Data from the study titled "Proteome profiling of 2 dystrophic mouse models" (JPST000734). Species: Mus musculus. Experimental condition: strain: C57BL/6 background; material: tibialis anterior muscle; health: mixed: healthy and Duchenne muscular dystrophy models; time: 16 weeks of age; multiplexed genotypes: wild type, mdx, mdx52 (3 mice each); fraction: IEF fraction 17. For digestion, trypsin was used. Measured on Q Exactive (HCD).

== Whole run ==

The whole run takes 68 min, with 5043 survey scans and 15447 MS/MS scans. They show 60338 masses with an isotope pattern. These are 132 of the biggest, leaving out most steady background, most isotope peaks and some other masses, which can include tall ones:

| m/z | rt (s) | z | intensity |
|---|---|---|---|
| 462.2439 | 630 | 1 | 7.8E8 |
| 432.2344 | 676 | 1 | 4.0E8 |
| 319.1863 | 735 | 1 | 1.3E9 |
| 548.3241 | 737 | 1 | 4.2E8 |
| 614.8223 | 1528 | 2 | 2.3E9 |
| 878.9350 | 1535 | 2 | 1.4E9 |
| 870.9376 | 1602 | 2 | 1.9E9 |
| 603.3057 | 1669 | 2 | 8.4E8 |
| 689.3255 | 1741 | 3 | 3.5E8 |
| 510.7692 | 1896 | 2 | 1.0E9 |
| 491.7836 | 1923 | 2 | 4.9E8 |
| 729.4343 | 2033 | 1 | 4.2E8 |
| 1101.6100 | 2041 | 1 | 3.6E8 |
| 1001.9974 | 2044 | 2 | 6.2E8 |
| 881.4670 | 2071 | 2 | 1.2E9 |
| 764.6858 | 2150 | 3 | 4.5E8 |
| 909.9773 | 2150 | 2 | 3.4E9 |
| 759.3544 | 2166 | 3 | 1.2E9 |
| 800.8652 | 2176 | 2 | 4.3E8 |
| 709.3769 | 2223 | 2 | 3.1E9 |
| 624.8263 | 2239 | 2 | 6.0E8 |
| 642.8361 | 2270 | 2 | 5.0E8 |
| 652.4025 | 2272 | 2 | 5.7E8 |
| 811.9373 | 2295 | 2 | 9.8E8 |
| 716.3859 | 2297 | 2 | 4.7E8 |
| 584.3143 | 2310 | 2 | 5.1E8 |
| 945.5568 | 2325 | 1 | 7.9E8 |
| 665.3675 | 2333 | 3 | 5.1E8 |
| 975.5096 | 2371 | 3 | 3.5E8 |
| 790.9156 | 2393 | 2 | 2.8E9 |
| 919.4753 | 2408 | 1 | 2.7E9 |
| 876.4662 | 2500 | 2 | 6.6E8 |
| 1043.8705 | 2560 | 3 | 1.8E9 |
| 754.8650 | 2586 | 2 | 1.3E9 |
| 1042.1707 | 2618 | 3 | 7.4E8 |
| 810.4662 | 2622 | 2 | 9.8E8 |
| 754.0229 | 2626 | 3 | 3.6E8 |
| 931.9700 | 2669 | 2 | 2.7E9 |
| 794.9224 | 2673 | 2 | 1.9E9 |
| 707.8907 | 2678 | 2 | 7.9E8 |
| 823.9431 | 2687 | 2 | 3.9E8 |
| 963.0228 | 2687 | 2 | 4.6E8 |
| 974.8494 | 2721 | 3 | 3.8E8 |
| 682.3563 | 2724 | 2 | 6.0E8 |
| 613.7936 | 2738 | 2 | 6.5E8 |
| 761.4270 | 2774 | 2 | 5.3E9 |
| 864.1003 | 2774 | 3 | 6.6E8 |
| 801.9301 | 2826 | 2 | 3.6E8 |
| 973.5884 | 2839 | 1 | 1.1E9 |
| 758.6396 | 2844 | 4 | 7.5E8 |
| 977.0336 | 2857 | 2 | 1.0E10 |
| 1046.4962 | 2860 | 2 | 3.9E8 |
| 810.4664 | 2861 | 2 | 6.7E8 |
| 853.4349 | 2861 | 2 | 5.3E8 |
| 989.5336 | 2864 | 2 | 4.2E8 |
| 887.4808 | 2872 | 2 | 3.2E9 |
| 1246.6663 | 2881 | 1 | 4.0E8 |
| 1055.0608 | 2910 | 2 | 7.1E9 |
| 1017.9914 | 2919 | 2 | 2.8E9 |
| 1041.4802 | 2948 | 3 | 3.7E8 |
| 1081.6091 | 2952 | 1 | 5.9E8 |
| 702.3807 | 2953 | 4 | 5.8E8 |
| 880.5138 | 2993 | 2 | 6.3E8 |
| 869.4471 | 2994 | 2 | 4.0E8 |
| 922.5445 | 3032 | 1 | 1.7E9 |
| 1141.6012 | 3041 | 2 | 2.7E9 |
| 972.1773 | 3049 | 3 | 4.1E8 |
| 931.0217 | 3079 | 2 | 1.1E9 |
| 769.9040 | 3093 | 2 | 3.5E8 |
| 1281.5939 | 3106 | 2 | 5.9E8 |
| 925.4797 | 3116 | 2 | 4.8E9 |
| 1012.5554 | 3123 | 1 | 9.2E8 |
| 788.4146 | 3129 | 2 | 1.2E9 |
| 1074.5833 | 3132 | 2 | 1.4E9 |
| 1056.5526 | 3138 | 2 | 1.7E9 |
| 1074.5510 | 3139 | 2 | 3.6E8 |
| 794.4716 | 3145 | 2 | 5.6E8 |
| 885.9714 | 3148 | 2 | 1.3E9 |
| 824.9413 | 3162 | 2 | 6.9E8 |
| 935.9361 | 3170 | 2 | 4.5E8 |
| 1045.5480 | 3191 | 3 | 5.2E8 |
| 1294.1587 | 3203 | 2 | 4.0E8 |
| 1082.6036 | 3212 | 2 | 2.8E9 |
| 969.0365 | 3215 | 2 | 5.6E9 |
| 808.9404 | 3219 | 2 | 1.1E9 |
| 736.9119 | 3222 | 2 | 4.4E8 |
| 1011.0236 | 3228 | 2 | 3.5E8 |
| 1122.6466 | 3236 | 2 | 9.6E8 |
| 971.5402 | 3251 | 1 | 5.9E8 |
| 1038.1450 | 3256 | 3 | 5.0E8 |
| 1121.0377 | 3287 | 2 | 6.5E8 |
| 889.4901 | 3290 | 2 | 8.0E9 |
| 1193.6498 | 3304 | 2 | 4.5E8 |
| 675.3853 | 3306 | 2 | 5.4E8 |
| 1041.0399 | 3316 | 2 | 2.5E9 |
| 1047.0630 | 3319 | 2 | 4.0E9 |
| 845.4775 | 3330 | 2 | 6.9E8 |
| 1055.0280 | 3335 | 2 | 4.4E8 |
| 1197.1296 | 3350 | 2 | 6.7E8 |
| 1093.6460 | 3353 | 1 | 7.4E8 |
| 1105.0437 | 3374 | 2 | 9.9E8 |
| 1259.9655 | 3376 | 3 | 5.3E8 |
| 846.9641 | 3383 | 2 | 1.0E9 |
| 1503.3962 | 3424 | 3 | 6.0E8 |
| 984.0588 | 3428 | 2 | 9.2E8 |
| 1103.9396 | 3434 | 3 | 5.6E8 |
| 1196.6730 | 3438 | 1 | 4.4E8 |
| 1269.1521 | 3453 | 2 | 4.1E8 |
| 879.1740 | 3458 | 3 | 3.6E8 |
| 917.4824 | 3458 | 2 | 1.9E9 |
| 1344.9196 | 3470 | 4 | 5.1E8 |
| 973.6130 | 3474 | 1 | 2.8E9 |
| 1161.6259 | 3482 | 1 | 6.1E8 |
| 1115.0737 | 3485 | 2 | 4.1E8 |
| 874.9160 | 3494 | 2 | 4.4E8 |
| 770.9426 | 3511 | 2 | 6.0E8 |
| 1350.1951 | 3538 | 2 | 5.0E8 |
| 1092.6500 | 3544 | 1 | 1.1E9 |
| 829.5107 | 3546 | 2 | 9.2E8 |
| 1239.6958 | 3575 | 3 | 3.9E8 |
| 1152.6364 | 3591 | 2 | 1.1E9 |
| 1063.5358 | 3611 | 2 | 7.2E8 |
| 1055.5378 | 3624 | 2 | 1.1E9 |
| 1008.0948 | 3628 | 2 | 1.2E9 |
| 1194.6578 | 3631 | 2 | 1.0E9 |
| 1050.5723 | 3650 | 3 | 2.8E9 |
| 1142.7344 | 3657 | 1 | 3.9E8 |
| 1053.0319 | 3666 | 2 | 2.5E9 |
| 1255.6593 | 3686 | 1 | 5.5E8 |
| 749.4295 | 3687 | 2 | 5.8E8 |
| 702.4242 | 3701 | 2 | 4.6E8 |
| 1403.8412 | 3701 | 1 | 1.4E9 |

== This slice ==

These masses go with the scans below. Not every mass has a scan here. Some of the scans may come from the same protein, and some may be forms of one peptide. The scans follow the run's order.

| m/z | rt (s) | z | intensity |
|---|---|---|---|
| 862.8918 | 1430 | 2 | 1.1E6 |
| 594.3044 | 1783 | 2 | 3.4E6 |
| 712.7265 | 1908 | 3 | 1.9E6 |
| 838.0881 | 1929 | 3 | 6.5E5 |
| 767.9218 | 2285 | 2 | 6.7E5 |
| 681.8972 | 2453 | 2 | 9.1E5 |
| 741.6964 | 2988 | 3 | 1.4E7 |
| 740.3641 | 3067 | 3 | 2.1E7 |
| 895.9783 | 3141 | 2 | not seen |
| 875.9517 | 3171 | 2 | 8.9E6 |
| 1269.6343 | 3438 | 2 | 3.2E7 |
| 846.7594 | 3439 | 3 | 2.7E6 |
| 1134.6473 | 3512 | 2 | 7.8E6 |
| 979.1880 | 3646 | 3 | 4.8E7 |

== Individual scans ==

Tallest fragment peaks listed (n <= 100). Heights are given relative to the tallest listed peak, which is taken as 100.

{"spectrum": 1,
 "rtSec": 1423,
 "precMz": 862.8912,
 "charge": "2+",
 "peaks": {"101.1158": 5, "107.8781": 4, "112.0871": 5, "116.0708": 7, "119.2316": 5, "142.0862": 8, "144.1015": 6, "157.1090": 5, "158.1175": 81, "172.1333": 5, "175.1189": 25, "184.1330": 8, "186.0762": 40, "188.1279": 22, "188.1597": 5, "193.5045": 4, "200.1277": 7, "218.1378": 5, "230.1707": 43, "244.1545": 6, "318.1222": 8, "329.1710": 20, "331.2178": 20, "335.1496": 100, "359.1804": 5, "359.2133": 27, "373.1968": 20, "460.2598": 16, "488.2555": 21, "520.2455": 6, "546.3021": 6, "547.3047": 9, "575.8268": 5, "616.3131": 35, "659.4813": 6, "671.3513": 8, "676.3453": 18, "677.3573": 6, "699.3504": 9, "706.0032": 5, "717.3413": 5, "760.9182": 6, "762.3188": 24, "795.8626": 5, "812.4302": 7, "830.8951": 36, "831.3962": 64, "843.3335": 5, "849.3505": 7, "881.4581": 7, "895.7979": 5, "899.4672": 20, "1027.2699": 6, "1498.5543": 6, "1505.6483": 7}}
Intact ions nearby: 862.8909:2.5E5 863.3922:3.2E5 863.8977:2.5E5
Hits:
- (+229.16)-EEQM(+15.99)LSPQSDC(+57.02)R, 99%
Annotated peaks: 112.0871 (imm(R-NH3)), 157.1090 (y1-H2O), 175.1189 (y1), 230.1707 (tag ion), 318.1222 (y2-NH3), 331.2178 (a1), 335.1496 (y2), 359.2133 (b1), 460.2598 (a2), 488.2555 (b2), 616.3131 (b3), 699.3504 (b4-CH4SO), 762.3188 (y6), 812.4302 (b5-CH4SO), 830.8951 (prec-CH4SO²⁺), 831.3962 (prec-CH4SO²⁺ M+1), 849.3505 (y7), 899.4672 (b6-CH4SO)

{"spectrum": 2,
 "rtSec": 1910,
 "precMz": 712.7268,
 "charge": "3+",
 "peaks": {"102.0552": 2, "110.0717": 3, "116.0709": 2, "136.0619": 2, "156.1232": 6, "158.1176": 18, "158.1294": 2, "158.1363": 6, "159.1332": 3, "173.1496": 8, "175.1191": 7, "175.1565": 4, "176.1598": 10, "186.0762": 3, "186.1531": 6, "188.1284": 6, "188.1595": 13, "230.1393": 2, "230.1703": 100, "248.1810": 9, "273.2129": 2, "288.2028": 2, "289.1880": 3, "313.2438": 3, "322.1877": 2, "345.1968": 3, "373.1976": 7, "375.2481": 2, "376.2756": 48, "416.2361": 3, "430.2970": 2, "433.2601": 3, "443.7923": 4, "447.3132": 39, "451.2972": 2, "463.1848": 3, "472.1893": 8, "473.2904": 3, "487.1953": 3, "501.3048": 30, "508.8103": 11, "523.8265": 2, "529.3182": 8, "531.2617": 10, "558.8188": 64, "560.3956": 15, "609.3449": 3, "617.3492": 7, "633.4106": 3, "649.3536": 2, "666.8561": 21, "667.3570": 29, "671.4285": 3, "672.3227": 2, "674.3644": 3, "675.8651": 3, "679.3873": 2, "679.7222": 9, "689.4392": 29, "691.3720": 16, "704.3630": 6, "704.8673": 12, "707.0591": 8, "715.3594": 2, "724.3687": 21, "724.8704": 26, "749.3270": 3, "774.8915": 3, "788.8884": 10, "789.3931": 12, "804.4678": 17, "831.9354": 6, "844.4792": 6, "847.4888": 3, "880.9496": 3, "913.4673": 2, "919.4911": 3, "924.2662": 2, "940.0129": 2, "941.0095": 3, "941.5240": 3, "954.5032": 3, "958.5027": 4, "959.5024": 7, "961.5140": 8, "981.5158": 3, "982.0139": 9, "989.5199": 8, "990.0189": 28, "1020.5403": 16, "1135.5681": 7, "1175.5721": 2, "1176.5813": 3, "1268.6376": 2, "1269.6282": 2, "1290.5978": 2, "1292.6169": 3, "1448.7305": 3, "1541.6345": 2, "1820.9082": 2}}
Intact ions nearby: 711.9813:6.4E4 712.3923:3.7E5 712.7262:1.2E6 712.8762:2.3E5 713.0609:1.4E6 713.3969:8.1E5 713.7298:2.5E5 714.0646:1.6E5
Hits:
- (+229.16)-AK(+100.02)K(+229.16)DDTDDEIAK(+229.16), 90%
Annotated peaks: 102.0552 (imm(E)), 230.1703 (tag ion), 273.2129 (a1), 376.2756 (y1), 443.7923 (b3²⁺), 447.3132 (y2), 501.3048 (b4²⁺), 529.3182 (b2), 558.8188 (b5²⁺), 560.3956 (y3), 609.3449 (b6²⁺), 666.8561 (b7²⁺), 667.3570 (b7²⁺ M+1), 671.4285 (y4-H2O), 689.4392 (y4), 715.3594 (b8-H2O²⁺), 724.3687 (b8²⁺), 724.8704 (b8²⁺ M+1), 788.8884 (b9²⁺), 789.3931 (b9²⁺ M+1), 804.4678 (y5), 880.9496 (b11²⁺), 919.4911 (y6), 1020.5403 (y7), 1135.5681 (y8)

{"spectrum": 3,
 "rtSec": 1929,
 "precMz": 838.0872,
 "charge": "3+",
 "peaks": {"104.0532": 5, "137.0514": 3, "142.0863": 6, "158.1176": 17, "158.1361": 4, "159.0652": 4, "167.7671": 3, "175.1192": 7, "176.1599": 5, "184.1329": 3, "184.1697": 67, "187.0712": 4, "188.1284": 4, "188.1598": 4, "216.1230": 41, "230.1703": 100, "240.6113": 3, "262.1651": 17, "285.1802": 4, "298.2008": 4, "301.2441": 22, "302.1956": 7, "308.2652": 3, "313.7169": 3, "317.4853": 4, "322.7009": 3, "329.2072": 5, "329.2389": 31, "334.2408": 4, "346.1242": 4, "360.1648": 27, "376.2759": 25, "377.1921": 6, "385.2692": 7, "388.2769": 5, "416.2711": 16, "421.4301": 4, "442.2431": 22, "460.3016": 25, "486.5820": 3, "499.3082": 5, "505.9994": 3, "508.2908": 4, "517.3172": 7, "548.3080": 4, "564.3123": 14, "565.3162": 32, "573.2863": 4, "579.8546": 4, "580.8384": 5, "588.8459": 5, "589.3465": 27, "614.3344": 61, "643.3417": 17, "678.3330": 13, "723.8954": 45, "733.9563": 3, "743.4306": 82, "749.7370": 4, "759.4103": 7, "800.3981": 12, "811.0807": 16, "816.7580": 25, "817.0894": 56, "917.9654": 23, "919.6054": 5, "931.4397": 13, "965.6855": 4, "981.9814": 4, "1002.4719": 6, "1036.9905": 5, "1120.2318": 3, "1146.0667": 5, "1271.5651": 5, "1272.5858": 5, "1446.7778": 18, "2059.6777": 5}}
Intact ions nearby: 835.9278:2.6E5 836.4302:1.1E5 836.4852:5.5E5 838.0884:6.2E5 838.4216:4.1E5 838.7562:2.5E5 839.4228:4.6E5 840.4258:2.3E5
Hits:
- (+229.16)-VSM(+15.99)N(+0.98)GEMAPGDEEGK(+229.16)EK(+229.16), 90%
Annotated peaks: 104.0532 (imm(M)), 230.1703 (tag ion), 301.2441 (a1), 329.2389 (b1), 376.2759 (y1), 388.2769 (a2), 416.2711 (b2), 460.3016 (y4²⁺), 499.3082 (b3-CH4SO), 589.3465 (y6²⁺), 614.3344 (b4-CH4SO), 678.3330 (b4), 723.8954 (y9²⁺), 759.4103 (y10²⁺), 800.3981 (b6-CH4SO), 816.7580 (prec-CH4SO³⁺), 817.0894 (prec-CH4SO³⁺ M+1), 917.9654 (y13²⁺), 919.6054 (y4), 931.4397 (b7-CH4SO), 1002.4719 (b8-CH4SO), 1446.7778 (y9)

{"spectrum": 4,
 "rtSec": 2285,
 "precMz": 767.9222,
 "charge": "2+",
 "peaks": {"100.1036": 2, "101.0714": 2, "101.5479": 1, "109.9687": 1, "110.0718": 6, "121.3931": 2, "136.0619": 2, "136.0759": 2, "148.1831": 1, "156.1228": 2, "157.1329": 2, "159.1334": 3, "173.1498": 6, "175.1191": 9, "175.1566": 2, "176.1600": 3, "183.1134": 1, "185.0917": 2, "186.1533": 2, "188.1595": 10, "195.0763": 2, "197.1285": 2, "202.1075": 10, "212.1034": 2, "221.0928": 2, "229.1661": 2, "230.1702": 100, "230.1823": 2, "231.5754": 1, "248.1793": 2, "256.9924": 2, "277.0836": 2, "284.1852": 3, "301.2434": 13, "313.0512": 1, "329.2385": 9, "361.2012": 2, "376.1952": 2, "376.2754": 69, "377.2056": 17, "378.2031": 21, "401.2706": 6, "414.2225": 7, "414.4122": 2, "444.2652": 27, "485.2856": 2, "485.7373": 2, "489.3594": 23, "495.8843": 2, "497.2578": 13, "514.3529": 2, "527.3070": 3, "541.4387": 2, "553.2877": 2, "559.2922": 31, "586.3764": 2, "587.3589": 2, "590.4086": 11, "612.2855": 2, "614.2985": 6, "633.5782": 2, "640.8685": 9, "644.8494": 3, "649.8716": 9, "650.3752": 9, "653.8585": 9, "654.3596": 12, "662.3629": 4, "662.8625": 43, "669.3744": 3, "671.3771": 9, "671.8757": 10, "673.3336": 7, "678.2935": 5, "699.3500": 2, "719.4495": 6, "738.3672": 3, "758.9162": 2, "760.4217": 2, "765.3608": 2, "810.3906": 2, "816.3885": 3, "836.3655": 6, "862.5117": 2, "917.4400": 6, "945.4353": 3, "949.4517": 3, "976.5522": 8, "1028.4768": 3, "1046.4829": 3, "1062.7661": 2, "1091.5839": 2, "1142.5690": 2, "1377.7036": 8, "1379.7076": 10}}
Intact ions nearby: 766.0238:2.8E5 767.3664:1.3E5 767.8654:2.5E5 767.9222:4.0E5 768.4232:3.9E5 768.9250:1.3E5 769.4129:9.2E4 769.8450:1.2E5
Hits:
- (+229.16)-VDDNE(+14.02)ETIK(+229.16), 90%
Annotated peaks: 230.1702 (tag ion), 301.2434 (a1), 329.2385 (b1), 376.2754 (y1), 444.2652 (b2), 489.3594 (y2), 559.2922 (b3), 590.4086 (y3), 673.3336 (b4), 719.4495 (y4), 758.9162 (prec-H2O²⁺), 816.3885 (b5), 862.5117 (y5), 917.4400 (a6), 945.4353 (b6), 976.5522 (y6), 1028.4768 (b7-H2O), 1046.4829 (b7), 1091.5839 (y7)

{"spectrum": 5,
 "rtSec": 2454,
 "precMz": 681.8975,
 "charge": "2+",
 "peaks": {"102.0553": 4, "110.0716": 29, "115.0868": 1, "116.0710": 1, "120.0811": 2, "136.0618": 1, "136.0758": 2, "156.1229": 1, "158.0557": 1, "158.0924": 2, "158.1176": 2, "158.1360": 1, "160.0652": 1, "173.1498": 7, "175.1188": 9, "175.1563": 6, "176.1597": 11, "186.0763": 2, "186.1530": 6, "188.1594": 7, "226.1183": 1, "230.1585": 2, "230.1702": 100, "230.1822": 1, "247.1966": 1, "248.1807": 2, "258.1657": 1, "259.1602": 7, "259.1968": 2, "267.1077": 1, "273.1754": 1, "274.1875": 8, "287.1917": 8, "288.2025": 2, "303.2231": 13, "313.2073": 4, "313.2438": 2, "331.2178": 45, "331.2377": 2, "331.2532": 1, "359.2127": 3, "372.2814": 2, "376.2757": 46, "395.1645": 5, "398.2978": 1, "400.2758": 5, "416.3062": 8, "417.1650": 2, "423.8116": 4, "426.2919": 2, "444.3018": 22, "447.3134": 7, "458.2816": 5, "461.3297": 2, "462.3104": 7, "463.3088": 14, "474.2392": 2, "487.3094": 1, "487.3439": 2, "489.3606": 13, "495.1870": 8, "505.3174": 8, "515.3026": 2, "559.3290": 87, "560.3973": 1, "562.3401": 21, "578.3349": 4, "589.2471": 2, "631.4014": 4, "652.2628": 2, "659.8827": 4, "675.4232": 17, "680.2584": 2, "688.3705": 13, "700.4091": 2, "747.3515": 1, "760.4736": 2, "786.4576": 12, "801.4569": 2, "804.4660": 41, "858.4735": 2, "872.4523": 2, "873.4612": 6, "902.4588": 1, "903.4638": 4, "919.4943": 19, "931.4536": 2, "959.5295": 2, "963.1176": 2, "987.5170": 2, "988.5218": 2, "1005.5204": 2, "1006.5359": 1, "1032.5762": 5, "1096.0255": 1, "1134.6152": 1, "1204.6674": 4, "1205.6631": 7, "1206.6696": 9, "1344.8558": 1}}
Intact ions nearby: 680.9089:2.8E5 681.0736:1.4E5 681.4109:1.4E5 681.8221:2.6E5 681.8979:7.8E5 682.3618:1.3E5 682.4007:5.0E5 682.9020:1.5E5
Hits:
- (+229.16)-TVEEIGEK(+229.16), 35%
- (+229.16)-TVEIEGEK(+229.16), 10%
Annotated peaks for the first candidate: 102.0553 (imm(E)), 230.1702 (tag ion), 303.2231 (a1), 331.2178 (b1), 376.2757 (y1), 487.3094 (y2-H2O), 505.3174 (y2), 559.3290 (b3), 562.3401 (y3), 675.4232 (y4), 688.3705 (b4), 786.4576 (y5-H2O), 801.4569 (b5), 804.4660 (y5), 858.4735 (b6), 959.5295 (a7), 987.5170 (b7), 1032.5762 (y7)

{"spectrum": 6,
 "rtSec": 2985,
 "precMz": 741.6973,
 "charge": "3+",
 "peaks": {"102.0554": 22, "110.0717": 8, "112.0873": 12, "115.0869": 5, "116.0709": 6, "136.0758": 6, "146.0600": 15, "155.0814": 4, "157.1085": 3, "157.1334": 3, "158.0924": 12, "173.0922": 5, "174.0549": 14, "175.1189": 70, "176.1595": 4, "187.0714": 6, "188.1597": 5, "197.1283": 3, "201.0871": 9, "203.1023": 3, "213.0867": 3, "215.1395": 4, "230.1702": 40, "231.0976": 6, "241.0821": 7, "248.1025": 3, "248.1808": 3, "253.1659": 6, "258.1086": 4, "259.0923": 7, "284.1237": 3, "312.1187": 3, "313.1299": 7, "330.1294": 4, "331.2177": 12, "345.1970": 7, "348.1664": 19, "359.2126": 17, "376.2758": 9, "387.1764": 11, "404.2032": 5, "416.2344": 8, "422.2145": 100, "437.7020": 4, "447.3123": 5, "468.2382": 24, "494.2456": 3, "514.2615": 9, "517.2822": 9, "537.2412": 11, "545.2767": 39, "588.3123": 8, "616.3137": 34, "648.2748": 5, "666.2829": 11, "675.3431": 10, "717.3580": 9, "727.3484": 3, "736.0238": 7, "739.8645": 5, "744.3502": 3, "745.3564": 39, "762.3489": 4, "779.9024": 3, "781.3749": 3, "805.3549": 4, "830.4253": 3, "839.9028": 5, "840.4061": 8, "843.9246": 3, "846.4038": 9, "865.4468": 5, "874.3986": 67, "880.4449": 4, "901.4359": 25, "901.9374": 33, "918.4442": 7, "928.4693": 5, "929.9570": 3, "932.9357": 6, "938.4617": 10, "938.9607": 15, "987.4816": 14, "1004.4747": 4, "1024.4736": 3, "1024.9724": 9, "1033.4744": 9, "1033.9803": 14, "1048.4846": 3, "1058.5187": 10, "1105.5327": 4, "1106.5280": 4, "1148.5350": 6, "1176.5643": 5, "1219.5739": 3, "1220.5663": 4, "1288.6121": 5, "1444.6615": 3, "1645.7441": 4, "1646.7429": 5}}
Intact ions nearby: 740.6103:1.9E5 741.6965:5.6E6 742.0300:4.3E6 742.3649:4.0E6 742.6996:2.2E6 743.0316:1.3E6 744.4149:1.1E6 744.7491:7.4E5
Hits:
- (+229.16)-EGEAEELATELREDGW(+3.99)R, 90%
Annotated peaks: 102.0554 (imm(E)), 112.0873 (imm(R-NH3)), 155.0814 (int AT-H2O), 157.1085 (y1-H2O), 158.0924 (y1-NH3), 173.0922 (int AT), 175.1189 (y1), 187.0714 (int GE), 201.0871 (int EA), 203.1023 (int TE-CO), 213.0867 (int TE-H2O), 230.1702 (tag ion), 231.0976 (int TE), 241.0821 (int EE-H2O), 248.1025 (int GW(+3.99)), 258.1086 (int GEA), 259.0923 (int EE), 312.1187 (int EAE-H2O), 330.1294 (int EAE), 331.2177 (a1), 348.1664 (y2-NH3), 359.2126 (b1), 404.2032 (y3-H2O), 416.2344 (b2), 422.2145 (y3), 468.2382 (y7²⁺), 514.2615 (int LRED), 517.2822 (a3), 537.2412 (y4), 545.2767 (b3), 616.3137 (b4), 648.2748 (y5-H2O), 666.2829 (y5), 675.3431 (y11²⁺), 717.3580 (a5), 727.3484 (b5-H2O), 736.0238 (prec-NH3³⁺), 739.8645 (y12²⁺), 745.3564 (b5), 805.3549 (y6-NH3), 839.9028 (y14²⁺), 840.4061 (y14²⁺ M+1), 843.9246 (b13²⁺), 846.4038 (a6), 874.3986 (b6), 901.4359 (b14²⁺), 901.9374 (b14²⁺ M+1), 918.4442 (y7-NH3), 932.9357 (y16²⁺), 987.4816 (b7), 1058.5187 (b8), 1148.5350 (y9-NH3), 1219.5739 (y10-NH3), 1288.6121 (b10)

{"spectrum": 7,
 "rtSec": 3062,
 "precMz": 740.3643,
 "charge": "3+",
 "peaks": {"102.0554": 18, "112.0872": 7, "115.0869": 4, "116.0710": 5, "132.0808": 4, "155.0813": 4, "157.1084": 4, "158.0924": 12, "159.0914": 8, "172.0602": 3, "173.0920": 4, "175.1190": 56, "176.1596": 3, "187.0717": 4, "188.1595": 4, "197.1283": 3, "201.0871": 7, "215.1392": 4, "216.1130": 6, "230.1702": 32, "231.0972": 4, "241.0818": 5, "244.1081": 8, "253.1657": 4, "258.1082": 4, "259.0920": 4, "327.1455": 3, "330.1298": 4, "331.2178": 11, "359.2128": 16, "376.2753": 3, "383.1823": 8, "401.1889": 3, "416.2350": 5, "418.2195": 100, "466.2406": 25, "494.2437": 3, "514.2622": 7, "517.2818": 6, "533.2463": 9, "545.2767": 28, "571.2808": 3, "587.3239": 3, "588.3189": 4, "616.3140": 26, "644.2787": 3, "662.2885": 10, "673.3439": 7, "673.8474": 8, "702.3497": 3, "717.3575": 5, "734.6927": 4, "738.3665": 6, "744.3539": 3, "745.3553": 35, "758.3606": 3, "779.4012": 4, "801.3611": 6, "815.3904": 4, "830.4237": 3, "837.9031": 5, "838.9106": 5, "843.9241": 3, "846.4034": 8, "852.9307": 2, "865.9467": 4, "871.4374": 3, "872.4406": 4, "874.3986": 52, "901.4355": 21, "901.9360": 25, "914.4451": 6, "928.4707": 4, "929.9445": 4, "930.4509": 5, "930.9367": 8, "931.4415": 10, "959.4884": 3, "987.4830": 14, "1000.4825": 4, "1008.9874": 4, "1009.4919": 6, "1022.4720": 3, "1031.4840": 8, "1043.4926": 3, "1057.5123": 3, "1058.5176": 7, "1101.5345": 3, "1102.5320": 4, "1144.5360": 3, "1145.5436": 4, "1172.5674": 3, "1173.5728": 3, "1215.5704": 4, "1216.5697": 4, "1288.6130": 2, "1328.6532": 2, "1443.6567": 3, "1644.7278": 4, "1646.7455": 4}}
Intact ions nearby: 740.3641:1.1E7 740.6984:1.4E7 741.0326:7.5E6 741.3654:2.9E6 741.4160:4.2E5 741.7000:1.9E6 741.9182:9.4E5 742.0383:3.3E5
Against scan 6, this peptide measures about 4.00 Da lighter. Shared peaks include that scan's b5, b6, b7, b8, b10, b13²⁺, b14²⁺ and y1. Shifted by that mass, divided by the ion's charge: scan 6's y3 to 418.2195, y4 to 533.2463, y5 to 662.2885, y7²⁺ to 466.2406, y11²⁺ to 673.3439.
Hits:
- (+229.16)-EGEAEELATELREDGWR, 99%
Annotated peaks: 102.0554 (imm(E)), 112.0872 (imm(R-NH3)), 155.0813 (int AT-H2O), 157.1084 (y1-H2O), 158.0924 (y1-NH3), 159.0914 (imm(W)), 173.0920 (int AT), 175.1190 (y1), 187.0717 (int GE), 201.0871 (int EA), 216.1130 (int GW-CO), 230.1702 (tag ion), 231.0972 (int TE), 241.0818 (int EE-H2O), 244.1081 (int GW), 258.1082 (int GEA), 259.0920 (int EE), 330.1298 (int EAE), 331.2178 (a1), 359.2128 (b1), 401.1889 (y3-NH3), 416.2350 (b2), 418.2195 (y3), 466.2406 (y7²⁺), 514.2622 (int LRED), 517.2818 (a3), 533.2463 (y4), 545.2767 (b3), 588.3189 (a4), 616.3140 (b4), 644.2787 (y5-H2O), 662.2885 (y5), 673.3439 (y11²⁺), 673.8474 (y11²⁺ M+1), 717.3575 (a5), 734.6927 (prec-NH3³⁺), 745.3553 (b5), 779.4012 (b12²⁺), 801.3611 (y6-NH3), 837.9031 (y14²⁺), 843.9241 (b13²⁺), 846.4034 (a6), 874.3986 (b6), 901.4355 (b14²⁺), 901.9360 (b14²⁺ M+1), 914.4451 (y7-NH3), 929.9445 (b15²⁺), 930.4509 (b15²⁺ M+1), 930.9367 (y16²⁺), 931.4415 (y16²⁺ M+1), 959.4884 (a7), 987.4830 (b7), 1043.4926 (y8-NH3), 1058.5176 (b8), 1144.5360 (y9-NH3), 1145.5436 (y9-NH3 M+1), 1215.5704 (y10-NH3), 1216.5697 (y10-NH3 M+1), 1288.6130 (b10), 1328.6532 (y11-NH3)

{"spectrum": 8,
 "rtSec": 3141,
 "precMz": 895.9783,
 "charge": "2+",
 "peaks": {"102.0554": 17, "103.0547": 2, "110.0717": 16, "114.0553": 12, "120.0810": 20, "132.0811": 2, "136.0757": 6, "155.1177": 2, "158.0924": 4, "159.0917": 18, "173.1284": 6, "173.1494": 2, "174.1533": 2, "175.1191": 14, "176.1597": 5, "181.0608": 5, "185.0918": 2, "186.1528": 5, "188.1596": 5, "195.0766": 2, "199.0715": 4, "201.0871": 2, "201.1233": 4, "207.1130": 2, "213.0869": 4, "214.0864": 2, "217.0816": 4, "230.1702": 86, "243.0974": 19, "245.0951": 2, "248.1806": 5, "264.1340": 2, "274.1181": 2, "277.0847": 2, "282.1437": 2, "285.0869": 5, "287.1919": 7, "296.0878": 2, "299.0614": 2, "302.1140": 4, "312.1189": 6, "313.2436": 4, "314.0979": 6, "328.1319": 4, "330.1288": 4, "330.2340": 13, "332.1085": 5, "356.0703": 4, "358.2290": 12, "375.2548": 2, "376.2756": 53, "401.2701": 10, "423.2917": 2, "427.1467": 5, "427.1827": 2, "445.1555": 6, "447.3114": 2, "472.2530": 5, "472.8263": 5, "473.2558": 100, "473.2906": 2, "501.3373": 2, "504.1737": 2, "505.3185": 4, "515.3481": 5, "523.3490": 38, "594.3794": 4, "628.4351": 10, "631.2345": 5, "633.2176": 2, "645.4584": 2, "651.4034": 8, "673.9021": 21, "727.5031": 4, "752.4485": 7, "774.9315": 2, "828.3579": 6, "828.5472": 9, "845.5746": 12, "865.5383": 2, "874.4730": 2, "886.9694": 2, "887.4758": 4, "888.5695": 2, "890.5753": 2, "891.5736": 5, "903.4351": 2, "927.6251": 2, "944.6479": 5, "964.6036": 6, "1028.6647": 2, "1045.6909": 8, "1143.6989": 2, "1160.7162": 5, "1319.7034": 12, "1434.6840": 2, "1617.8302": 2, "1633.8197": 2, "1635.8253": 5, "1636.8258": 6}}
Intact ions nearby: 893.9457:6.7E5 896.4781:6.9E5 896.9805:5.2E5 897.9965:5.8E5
Hits:
- (+42.01)-AESDWDTVTVLRK(+229.16), 99%
Annotated peaks: 102.0554 (imm(E)), 114.0553 (b1), 159.0917 (imm(W)), 230.1702 (tag ion), 243.0974 (b2), 312.1189 (b3-H2O), 314.0979 (int ESD-H2O), 330.1288 (b3), 332.1085 (int ESD), 376.2756 (y1), 427.1467 (b4-H2O), 445.1555 (b4), 472.8263 (y6²⁺), 504.1737 (int SDWD), 515.3481 (y2-NH3), 523.3490 (y7²⁺), 628.4351 (y3-NH3), 631.2345 (b5), 645.4584 (y3), 673.9021 (y9²⁺), 727.5031 (y4-NH3), 774.9315 (y11²⁺), 828.5472 (y5-NH3), 845.5746 (y5), 886.9694 (prec-H2O²⁺), 887.4758 (prec-H2O²⁺ M+1), 927.6251 (y6-NH3), 944.6479 (y6), 1028.6647 (y7-NH3), 1045.6909 (y7), 1143.6989 (y8-NH3), 1160.7162 (y8)

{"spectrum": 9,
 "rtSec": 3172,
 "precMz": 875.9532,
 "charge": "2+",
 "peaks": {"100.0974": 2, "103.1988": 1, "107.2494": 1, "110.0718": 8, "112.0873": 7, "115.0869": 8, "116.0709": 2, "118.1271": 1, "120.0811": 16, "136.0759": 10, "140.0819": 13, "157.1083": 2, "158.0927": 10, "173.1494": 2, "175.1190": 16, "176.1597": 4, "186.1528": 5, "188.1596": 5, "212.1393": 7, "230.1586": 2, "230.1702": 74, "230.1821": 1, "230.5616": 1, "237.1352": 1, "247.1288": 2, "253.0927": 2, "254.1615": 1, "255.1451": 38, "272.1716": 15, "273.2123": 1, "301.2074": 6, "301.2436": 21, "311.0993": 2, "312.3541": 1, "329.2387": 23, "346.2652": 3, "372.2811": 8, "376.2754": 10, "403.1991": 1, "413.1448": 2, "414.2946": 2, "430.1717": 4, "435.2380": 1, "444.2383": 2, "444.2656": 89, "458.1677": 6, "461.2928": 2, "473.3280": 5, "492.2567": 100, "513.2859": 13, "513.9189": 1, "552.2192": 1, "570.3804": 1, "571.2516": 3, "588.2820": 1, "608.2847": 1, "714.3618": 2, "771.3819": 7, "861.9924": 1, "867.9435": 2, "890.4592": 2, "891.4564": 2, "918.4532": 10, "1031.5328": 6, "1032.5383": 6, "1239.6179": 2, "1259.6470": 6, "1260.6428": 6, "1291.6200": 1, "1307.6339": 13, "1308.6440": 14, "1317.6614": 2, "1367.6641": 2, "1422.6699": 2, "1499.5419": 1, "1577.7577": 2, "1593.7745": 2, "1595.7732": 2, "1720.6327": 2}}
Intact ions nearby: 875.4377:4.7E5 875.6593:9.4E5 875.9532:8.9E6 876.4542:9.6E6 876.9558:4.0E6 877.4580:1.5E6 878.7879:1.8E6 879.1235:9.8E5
Hits:
- (+229.16)-VDS(-18.01)SNGFLIDGYPR, 80%
- (+229.16)-VDSS(-18.01)NGFLIDGYPR, 5%
Annotated peaks for the first candidate: 112.0873 (imm(R-NH3)), 120.0811 (imm(F)), 136.0759 (imm(Y)), 157.1083 (y1-H2O), 158.0927 (y1-NH3), 175.1190 (y1), 230.1702 (tag ion), 254.1615 (y2-H2O), 255.1451 (y2-NH3), 272.1716 (y2), 301.2436 (a1), 329.2387 (b1), 435.2380 (y3), 444.2656 (b2), 492.2567 (y4), 513.2859 (b3), 714.3618 (b5), 771.3819 (b6), 890.4592 (a7), 891.4564 (a7 M+1), 918.4532 (b7), 1031.5328 (b8), 1032.5383 (b8 M+1), 1259.6470 (b10), 1260.6428 (b10 M+1), 1307.6339 (y12), 1308.6440 (y12 M+1), 1422.6699 (y13)

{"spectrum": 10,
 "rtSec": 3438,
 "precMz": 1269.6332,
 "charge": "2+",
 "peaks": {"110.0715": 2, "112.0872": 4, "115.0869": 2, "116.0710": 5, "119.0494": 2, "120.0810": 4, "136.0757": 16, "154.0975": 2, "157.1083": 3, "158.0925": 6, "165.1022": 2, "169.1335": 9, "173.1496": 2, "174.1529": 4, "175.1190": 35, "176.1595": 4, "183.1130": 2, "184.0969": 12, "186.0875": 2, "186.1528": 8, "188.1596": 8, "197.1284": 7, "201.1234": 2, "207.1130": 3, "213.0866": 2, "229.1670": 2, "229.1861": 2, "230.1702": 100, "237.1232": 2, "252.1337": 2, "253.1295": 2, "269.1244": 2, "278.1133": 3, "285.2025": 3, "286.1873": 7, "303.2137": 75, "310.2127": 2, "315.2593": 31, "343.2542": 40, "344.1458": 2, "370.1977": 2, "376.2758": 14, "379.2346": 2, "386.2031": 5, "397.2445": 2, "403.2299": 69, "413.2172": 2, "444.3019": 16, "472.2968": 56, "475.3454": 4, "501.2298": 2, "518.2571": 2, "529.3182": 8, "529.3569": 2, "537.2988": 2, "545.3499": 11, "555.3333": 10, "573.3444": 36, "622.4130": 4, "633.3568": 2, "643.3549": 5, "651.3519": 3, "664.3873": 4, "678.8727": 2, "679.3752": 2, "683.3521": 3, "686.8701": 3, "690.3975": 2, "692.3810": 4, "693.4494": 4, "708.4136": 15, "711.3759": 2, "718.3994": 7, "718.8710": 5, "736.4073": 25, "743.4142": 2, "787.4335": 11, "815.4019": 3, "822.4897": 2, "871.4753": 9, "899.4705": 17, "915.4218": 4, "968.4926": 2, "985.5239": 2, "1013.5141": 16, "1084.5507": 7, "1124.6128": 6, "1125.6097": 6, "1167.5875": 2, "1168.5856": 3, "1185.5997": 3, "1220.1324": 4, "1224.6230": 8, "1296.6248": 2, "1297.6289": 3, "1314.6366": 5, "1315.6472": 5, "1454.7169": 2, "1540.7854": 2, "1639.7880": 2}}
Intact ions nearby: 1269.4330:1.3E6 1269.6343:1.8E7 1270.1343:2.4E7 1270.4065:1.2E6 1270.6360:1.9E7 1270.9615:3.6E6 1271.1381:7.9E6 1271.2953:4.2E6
Hits:
- (+229.16)-LETYYNATEPVISFYDK(+100.02)R, 85%
Annotated peaks: 112.0872 (imm(R-NH3)), 120.0810 (imm(F)), 136.0757 (imm(Y)), 157.1083 (y1-H2O), 158.0925 (y1-NH3), 169.1335 (int PV-CO), 175.1190 (y1), 183.1130 (int IS-H2O), 186.0875 (int NA), 197.1284 (int PV), 201.1234 (int IS), 230.1702 (tag ion), 278.1133 (int YN), 310.2127 (int PVI), 315.2593 (a1), 343.2542 (b1), 344.1458 (int DK(+100.02)), 386.2031 (y2-NH3), 397.2445 (int PVIS), 403.2299 (y2), 444.3019 (a2), 472.2968 (b2), 501.2298 (y3-NH3), 518.2571 (y3), 545.3499 (a3), 555.3333 (b3-H2O), 573.3444 (b3), 708.4136 (a4), 718.3994 (b4-H2O), 736.4073 (b4), 871.4753 (a5), 899.4705 (b5), 915.4218 (y6), 985.5239 (a6), 1013.5141 (b6), 1084.5507 (b7), 1167.5875 (b8-H2O), 1185.5997 (b8), 1224.6230 (y9), 1296.6248 (b9-H2O), 1314.6366 (b9), 1315.6472 (b9 M+1), 1454.7169 (y11), 1639.7880 (y13)

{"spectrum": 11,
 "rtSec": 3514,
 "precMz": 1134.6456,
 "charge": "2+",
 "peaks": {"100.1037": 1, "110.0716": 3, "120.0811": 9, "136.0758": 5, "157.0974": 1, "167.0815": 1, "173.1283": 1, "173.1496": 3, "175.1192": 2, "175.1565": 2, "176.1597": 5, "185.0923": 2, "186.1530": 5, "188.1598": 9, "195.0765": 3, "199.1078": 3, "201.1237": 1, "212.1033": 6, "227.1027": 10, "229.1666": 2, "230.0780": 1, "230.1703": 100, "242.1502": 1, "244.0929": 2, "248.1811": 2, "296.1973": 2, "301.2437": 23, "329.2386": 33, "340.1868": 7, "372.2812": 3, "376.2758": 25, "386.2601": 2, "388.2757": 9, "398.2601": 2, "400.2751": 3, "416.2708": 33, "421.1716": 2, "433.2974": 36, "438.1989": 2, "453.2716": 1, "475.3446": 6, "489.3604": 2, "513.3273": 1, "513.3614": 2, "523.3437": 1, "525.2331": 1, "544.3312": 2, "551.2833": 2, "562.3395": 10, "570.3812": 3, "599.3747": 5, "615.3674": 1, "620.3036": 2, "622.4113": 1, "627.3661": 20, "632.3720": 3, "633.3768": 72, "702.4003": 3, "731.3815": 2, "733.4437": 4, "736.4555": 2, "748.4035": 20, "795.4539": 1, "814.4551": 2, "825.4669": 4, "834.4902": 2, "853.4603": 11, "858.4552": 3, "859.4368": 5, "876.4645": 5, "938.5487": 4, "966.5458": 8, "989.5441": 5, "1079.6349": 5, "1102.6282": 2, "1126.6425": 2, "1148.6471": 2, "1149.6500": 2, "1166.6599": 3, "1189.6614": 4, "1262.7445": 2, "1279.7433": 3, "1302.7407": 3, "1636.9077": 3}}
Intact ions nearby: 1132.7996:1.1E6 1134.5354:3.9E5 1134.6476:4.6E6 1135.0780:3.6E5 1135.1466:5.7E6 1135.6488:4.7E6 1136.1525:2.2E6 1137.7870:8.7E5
Hits:
- (+229.16)-VSPNPELLSLLQN(+0.98)AEGK(+229.16), 99%
Annotated peaks: 157.0974 (int SP-CO), 167.0815 (int SP-H2O), 173.1283 (int LS-CO), 185.0923 (int SP), 199.1078 (int PE-CO), 201.1237 (int LS), 212.1033 (int PN), 227.1027 (int PE), 230.1703 (tag ion), 242.1502 (int LQ), 244.0929 (int QN(+0.98)), 301.2437 (a1), 329.2386 (b1), 340.1868 (int PEL), 376.2758 (y1), 388.2757 (a2), 398.2601 (b2-H2O), 416.2708 (b2), 433.2974 (y2), 438.1989 (int PNPE), 453.2716 (int PELL), 513.3273 (b3), 544.3312 (y3-H2O), 551.2833 (int PNPEL), 562.3395 (y3), 599.3747 (a4), 615.3674 (y4-H2O), 627.3661 (b4), 633.3768 (y4), 731.3815 (y5-NH3), 748.4035 (y5), 825.4669 (a6), 853.4603 (b6), 858.4552 (y6-H2O), 859.4368 (y6-NH3), 876.4645 (y6), 938.5487 (a7), 966.5458 (b7), 989.5441 (y7), 1079.6349 (b8), 1102.6282 (y8), 1148.6471 (b9-H2O), 1149.6500 (b9-H2O M+1), 1166.6599 (b9), 1189.6614 (y9), 1279.7433 (b10), 1302.7407 (y10)

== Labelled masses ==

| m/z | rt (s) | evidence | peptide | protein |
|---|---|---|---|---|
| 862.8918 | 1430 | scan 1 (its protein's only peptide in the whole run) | (+229.16)-EEQM(+15.99)LSPQSDC(+57.02)R | Limch1 (rests on one peptide) |
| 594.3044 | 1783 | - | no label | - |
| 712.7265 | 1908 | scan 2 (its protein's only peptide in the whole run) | (+229.16)-AK(+100.02)K(+229.16)DDTDDEIAK(+229.16) | Canx (rests on one peptide) |
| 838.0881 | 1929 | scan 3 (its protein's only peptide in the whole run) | (+229.16)-VSM(+15.99)N(+0.98)GEMAPGDEEGK(+229.16)EK(+229.16) | Limch1 (rests on one peptide) |
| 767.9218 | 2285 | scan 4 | (+229.16)-VDDNE(+14.02)ETIK(+229.16) | Ak1 |
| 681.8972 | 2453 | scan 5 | (+229.16)-TVEEIGEK(+229.16) (only a guess) | - |
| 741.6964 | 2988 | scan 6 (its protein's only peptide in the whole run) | (+229.16)-EGEAEELATELREDGW(+3.99)R | Sbk2 (rests on one peptide) |
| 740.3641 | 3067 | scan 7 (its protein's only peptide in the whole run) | (+229.16)-EGEAEELATELREDGWR | Sbk2 (rests on one peptide) |
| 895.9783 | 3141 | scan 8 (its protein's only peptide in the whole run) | (+42.01)-AESDWDTVTVLRK(+229.16) | Edf1 (rests on one peptide) |
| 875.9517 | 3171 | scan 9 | (+229.16)-VDS(-18.01)SNGFLIDGYPR (site uncertain) | Ak1 |
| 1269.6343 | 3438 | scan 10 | (+229.16)-LETYYNATEPVISFYDK(+100.02)R | Ak1 |
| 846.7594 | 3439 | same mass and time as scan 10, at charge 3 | (+229.16)-LETYYNATEPVISFYDK(+100.02)R | Ak1 |
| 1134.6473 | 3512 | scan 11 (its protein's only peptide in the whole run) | (+229.16)-VSPNPELLSLLQN(+0.98)AEGK(+229.16) | Synpo2 (rests on one peptide) |
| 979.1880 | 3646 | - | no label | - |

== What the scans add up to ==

- Scans 1 and 3: 2 peptides of LIM and calponin homology domains 1 (Limch1, A0A571BG24). These scans cover residues 679-690 and 1014-1030 of its 1511 residues.
- Scans 4, 9 and 10: 3 peptides of Adenylate kinase isoenzyme 1 (Ak1, Q9R0Y5). These scans cover residues 84-97, 139-147 and 150-167 of its 194 residues.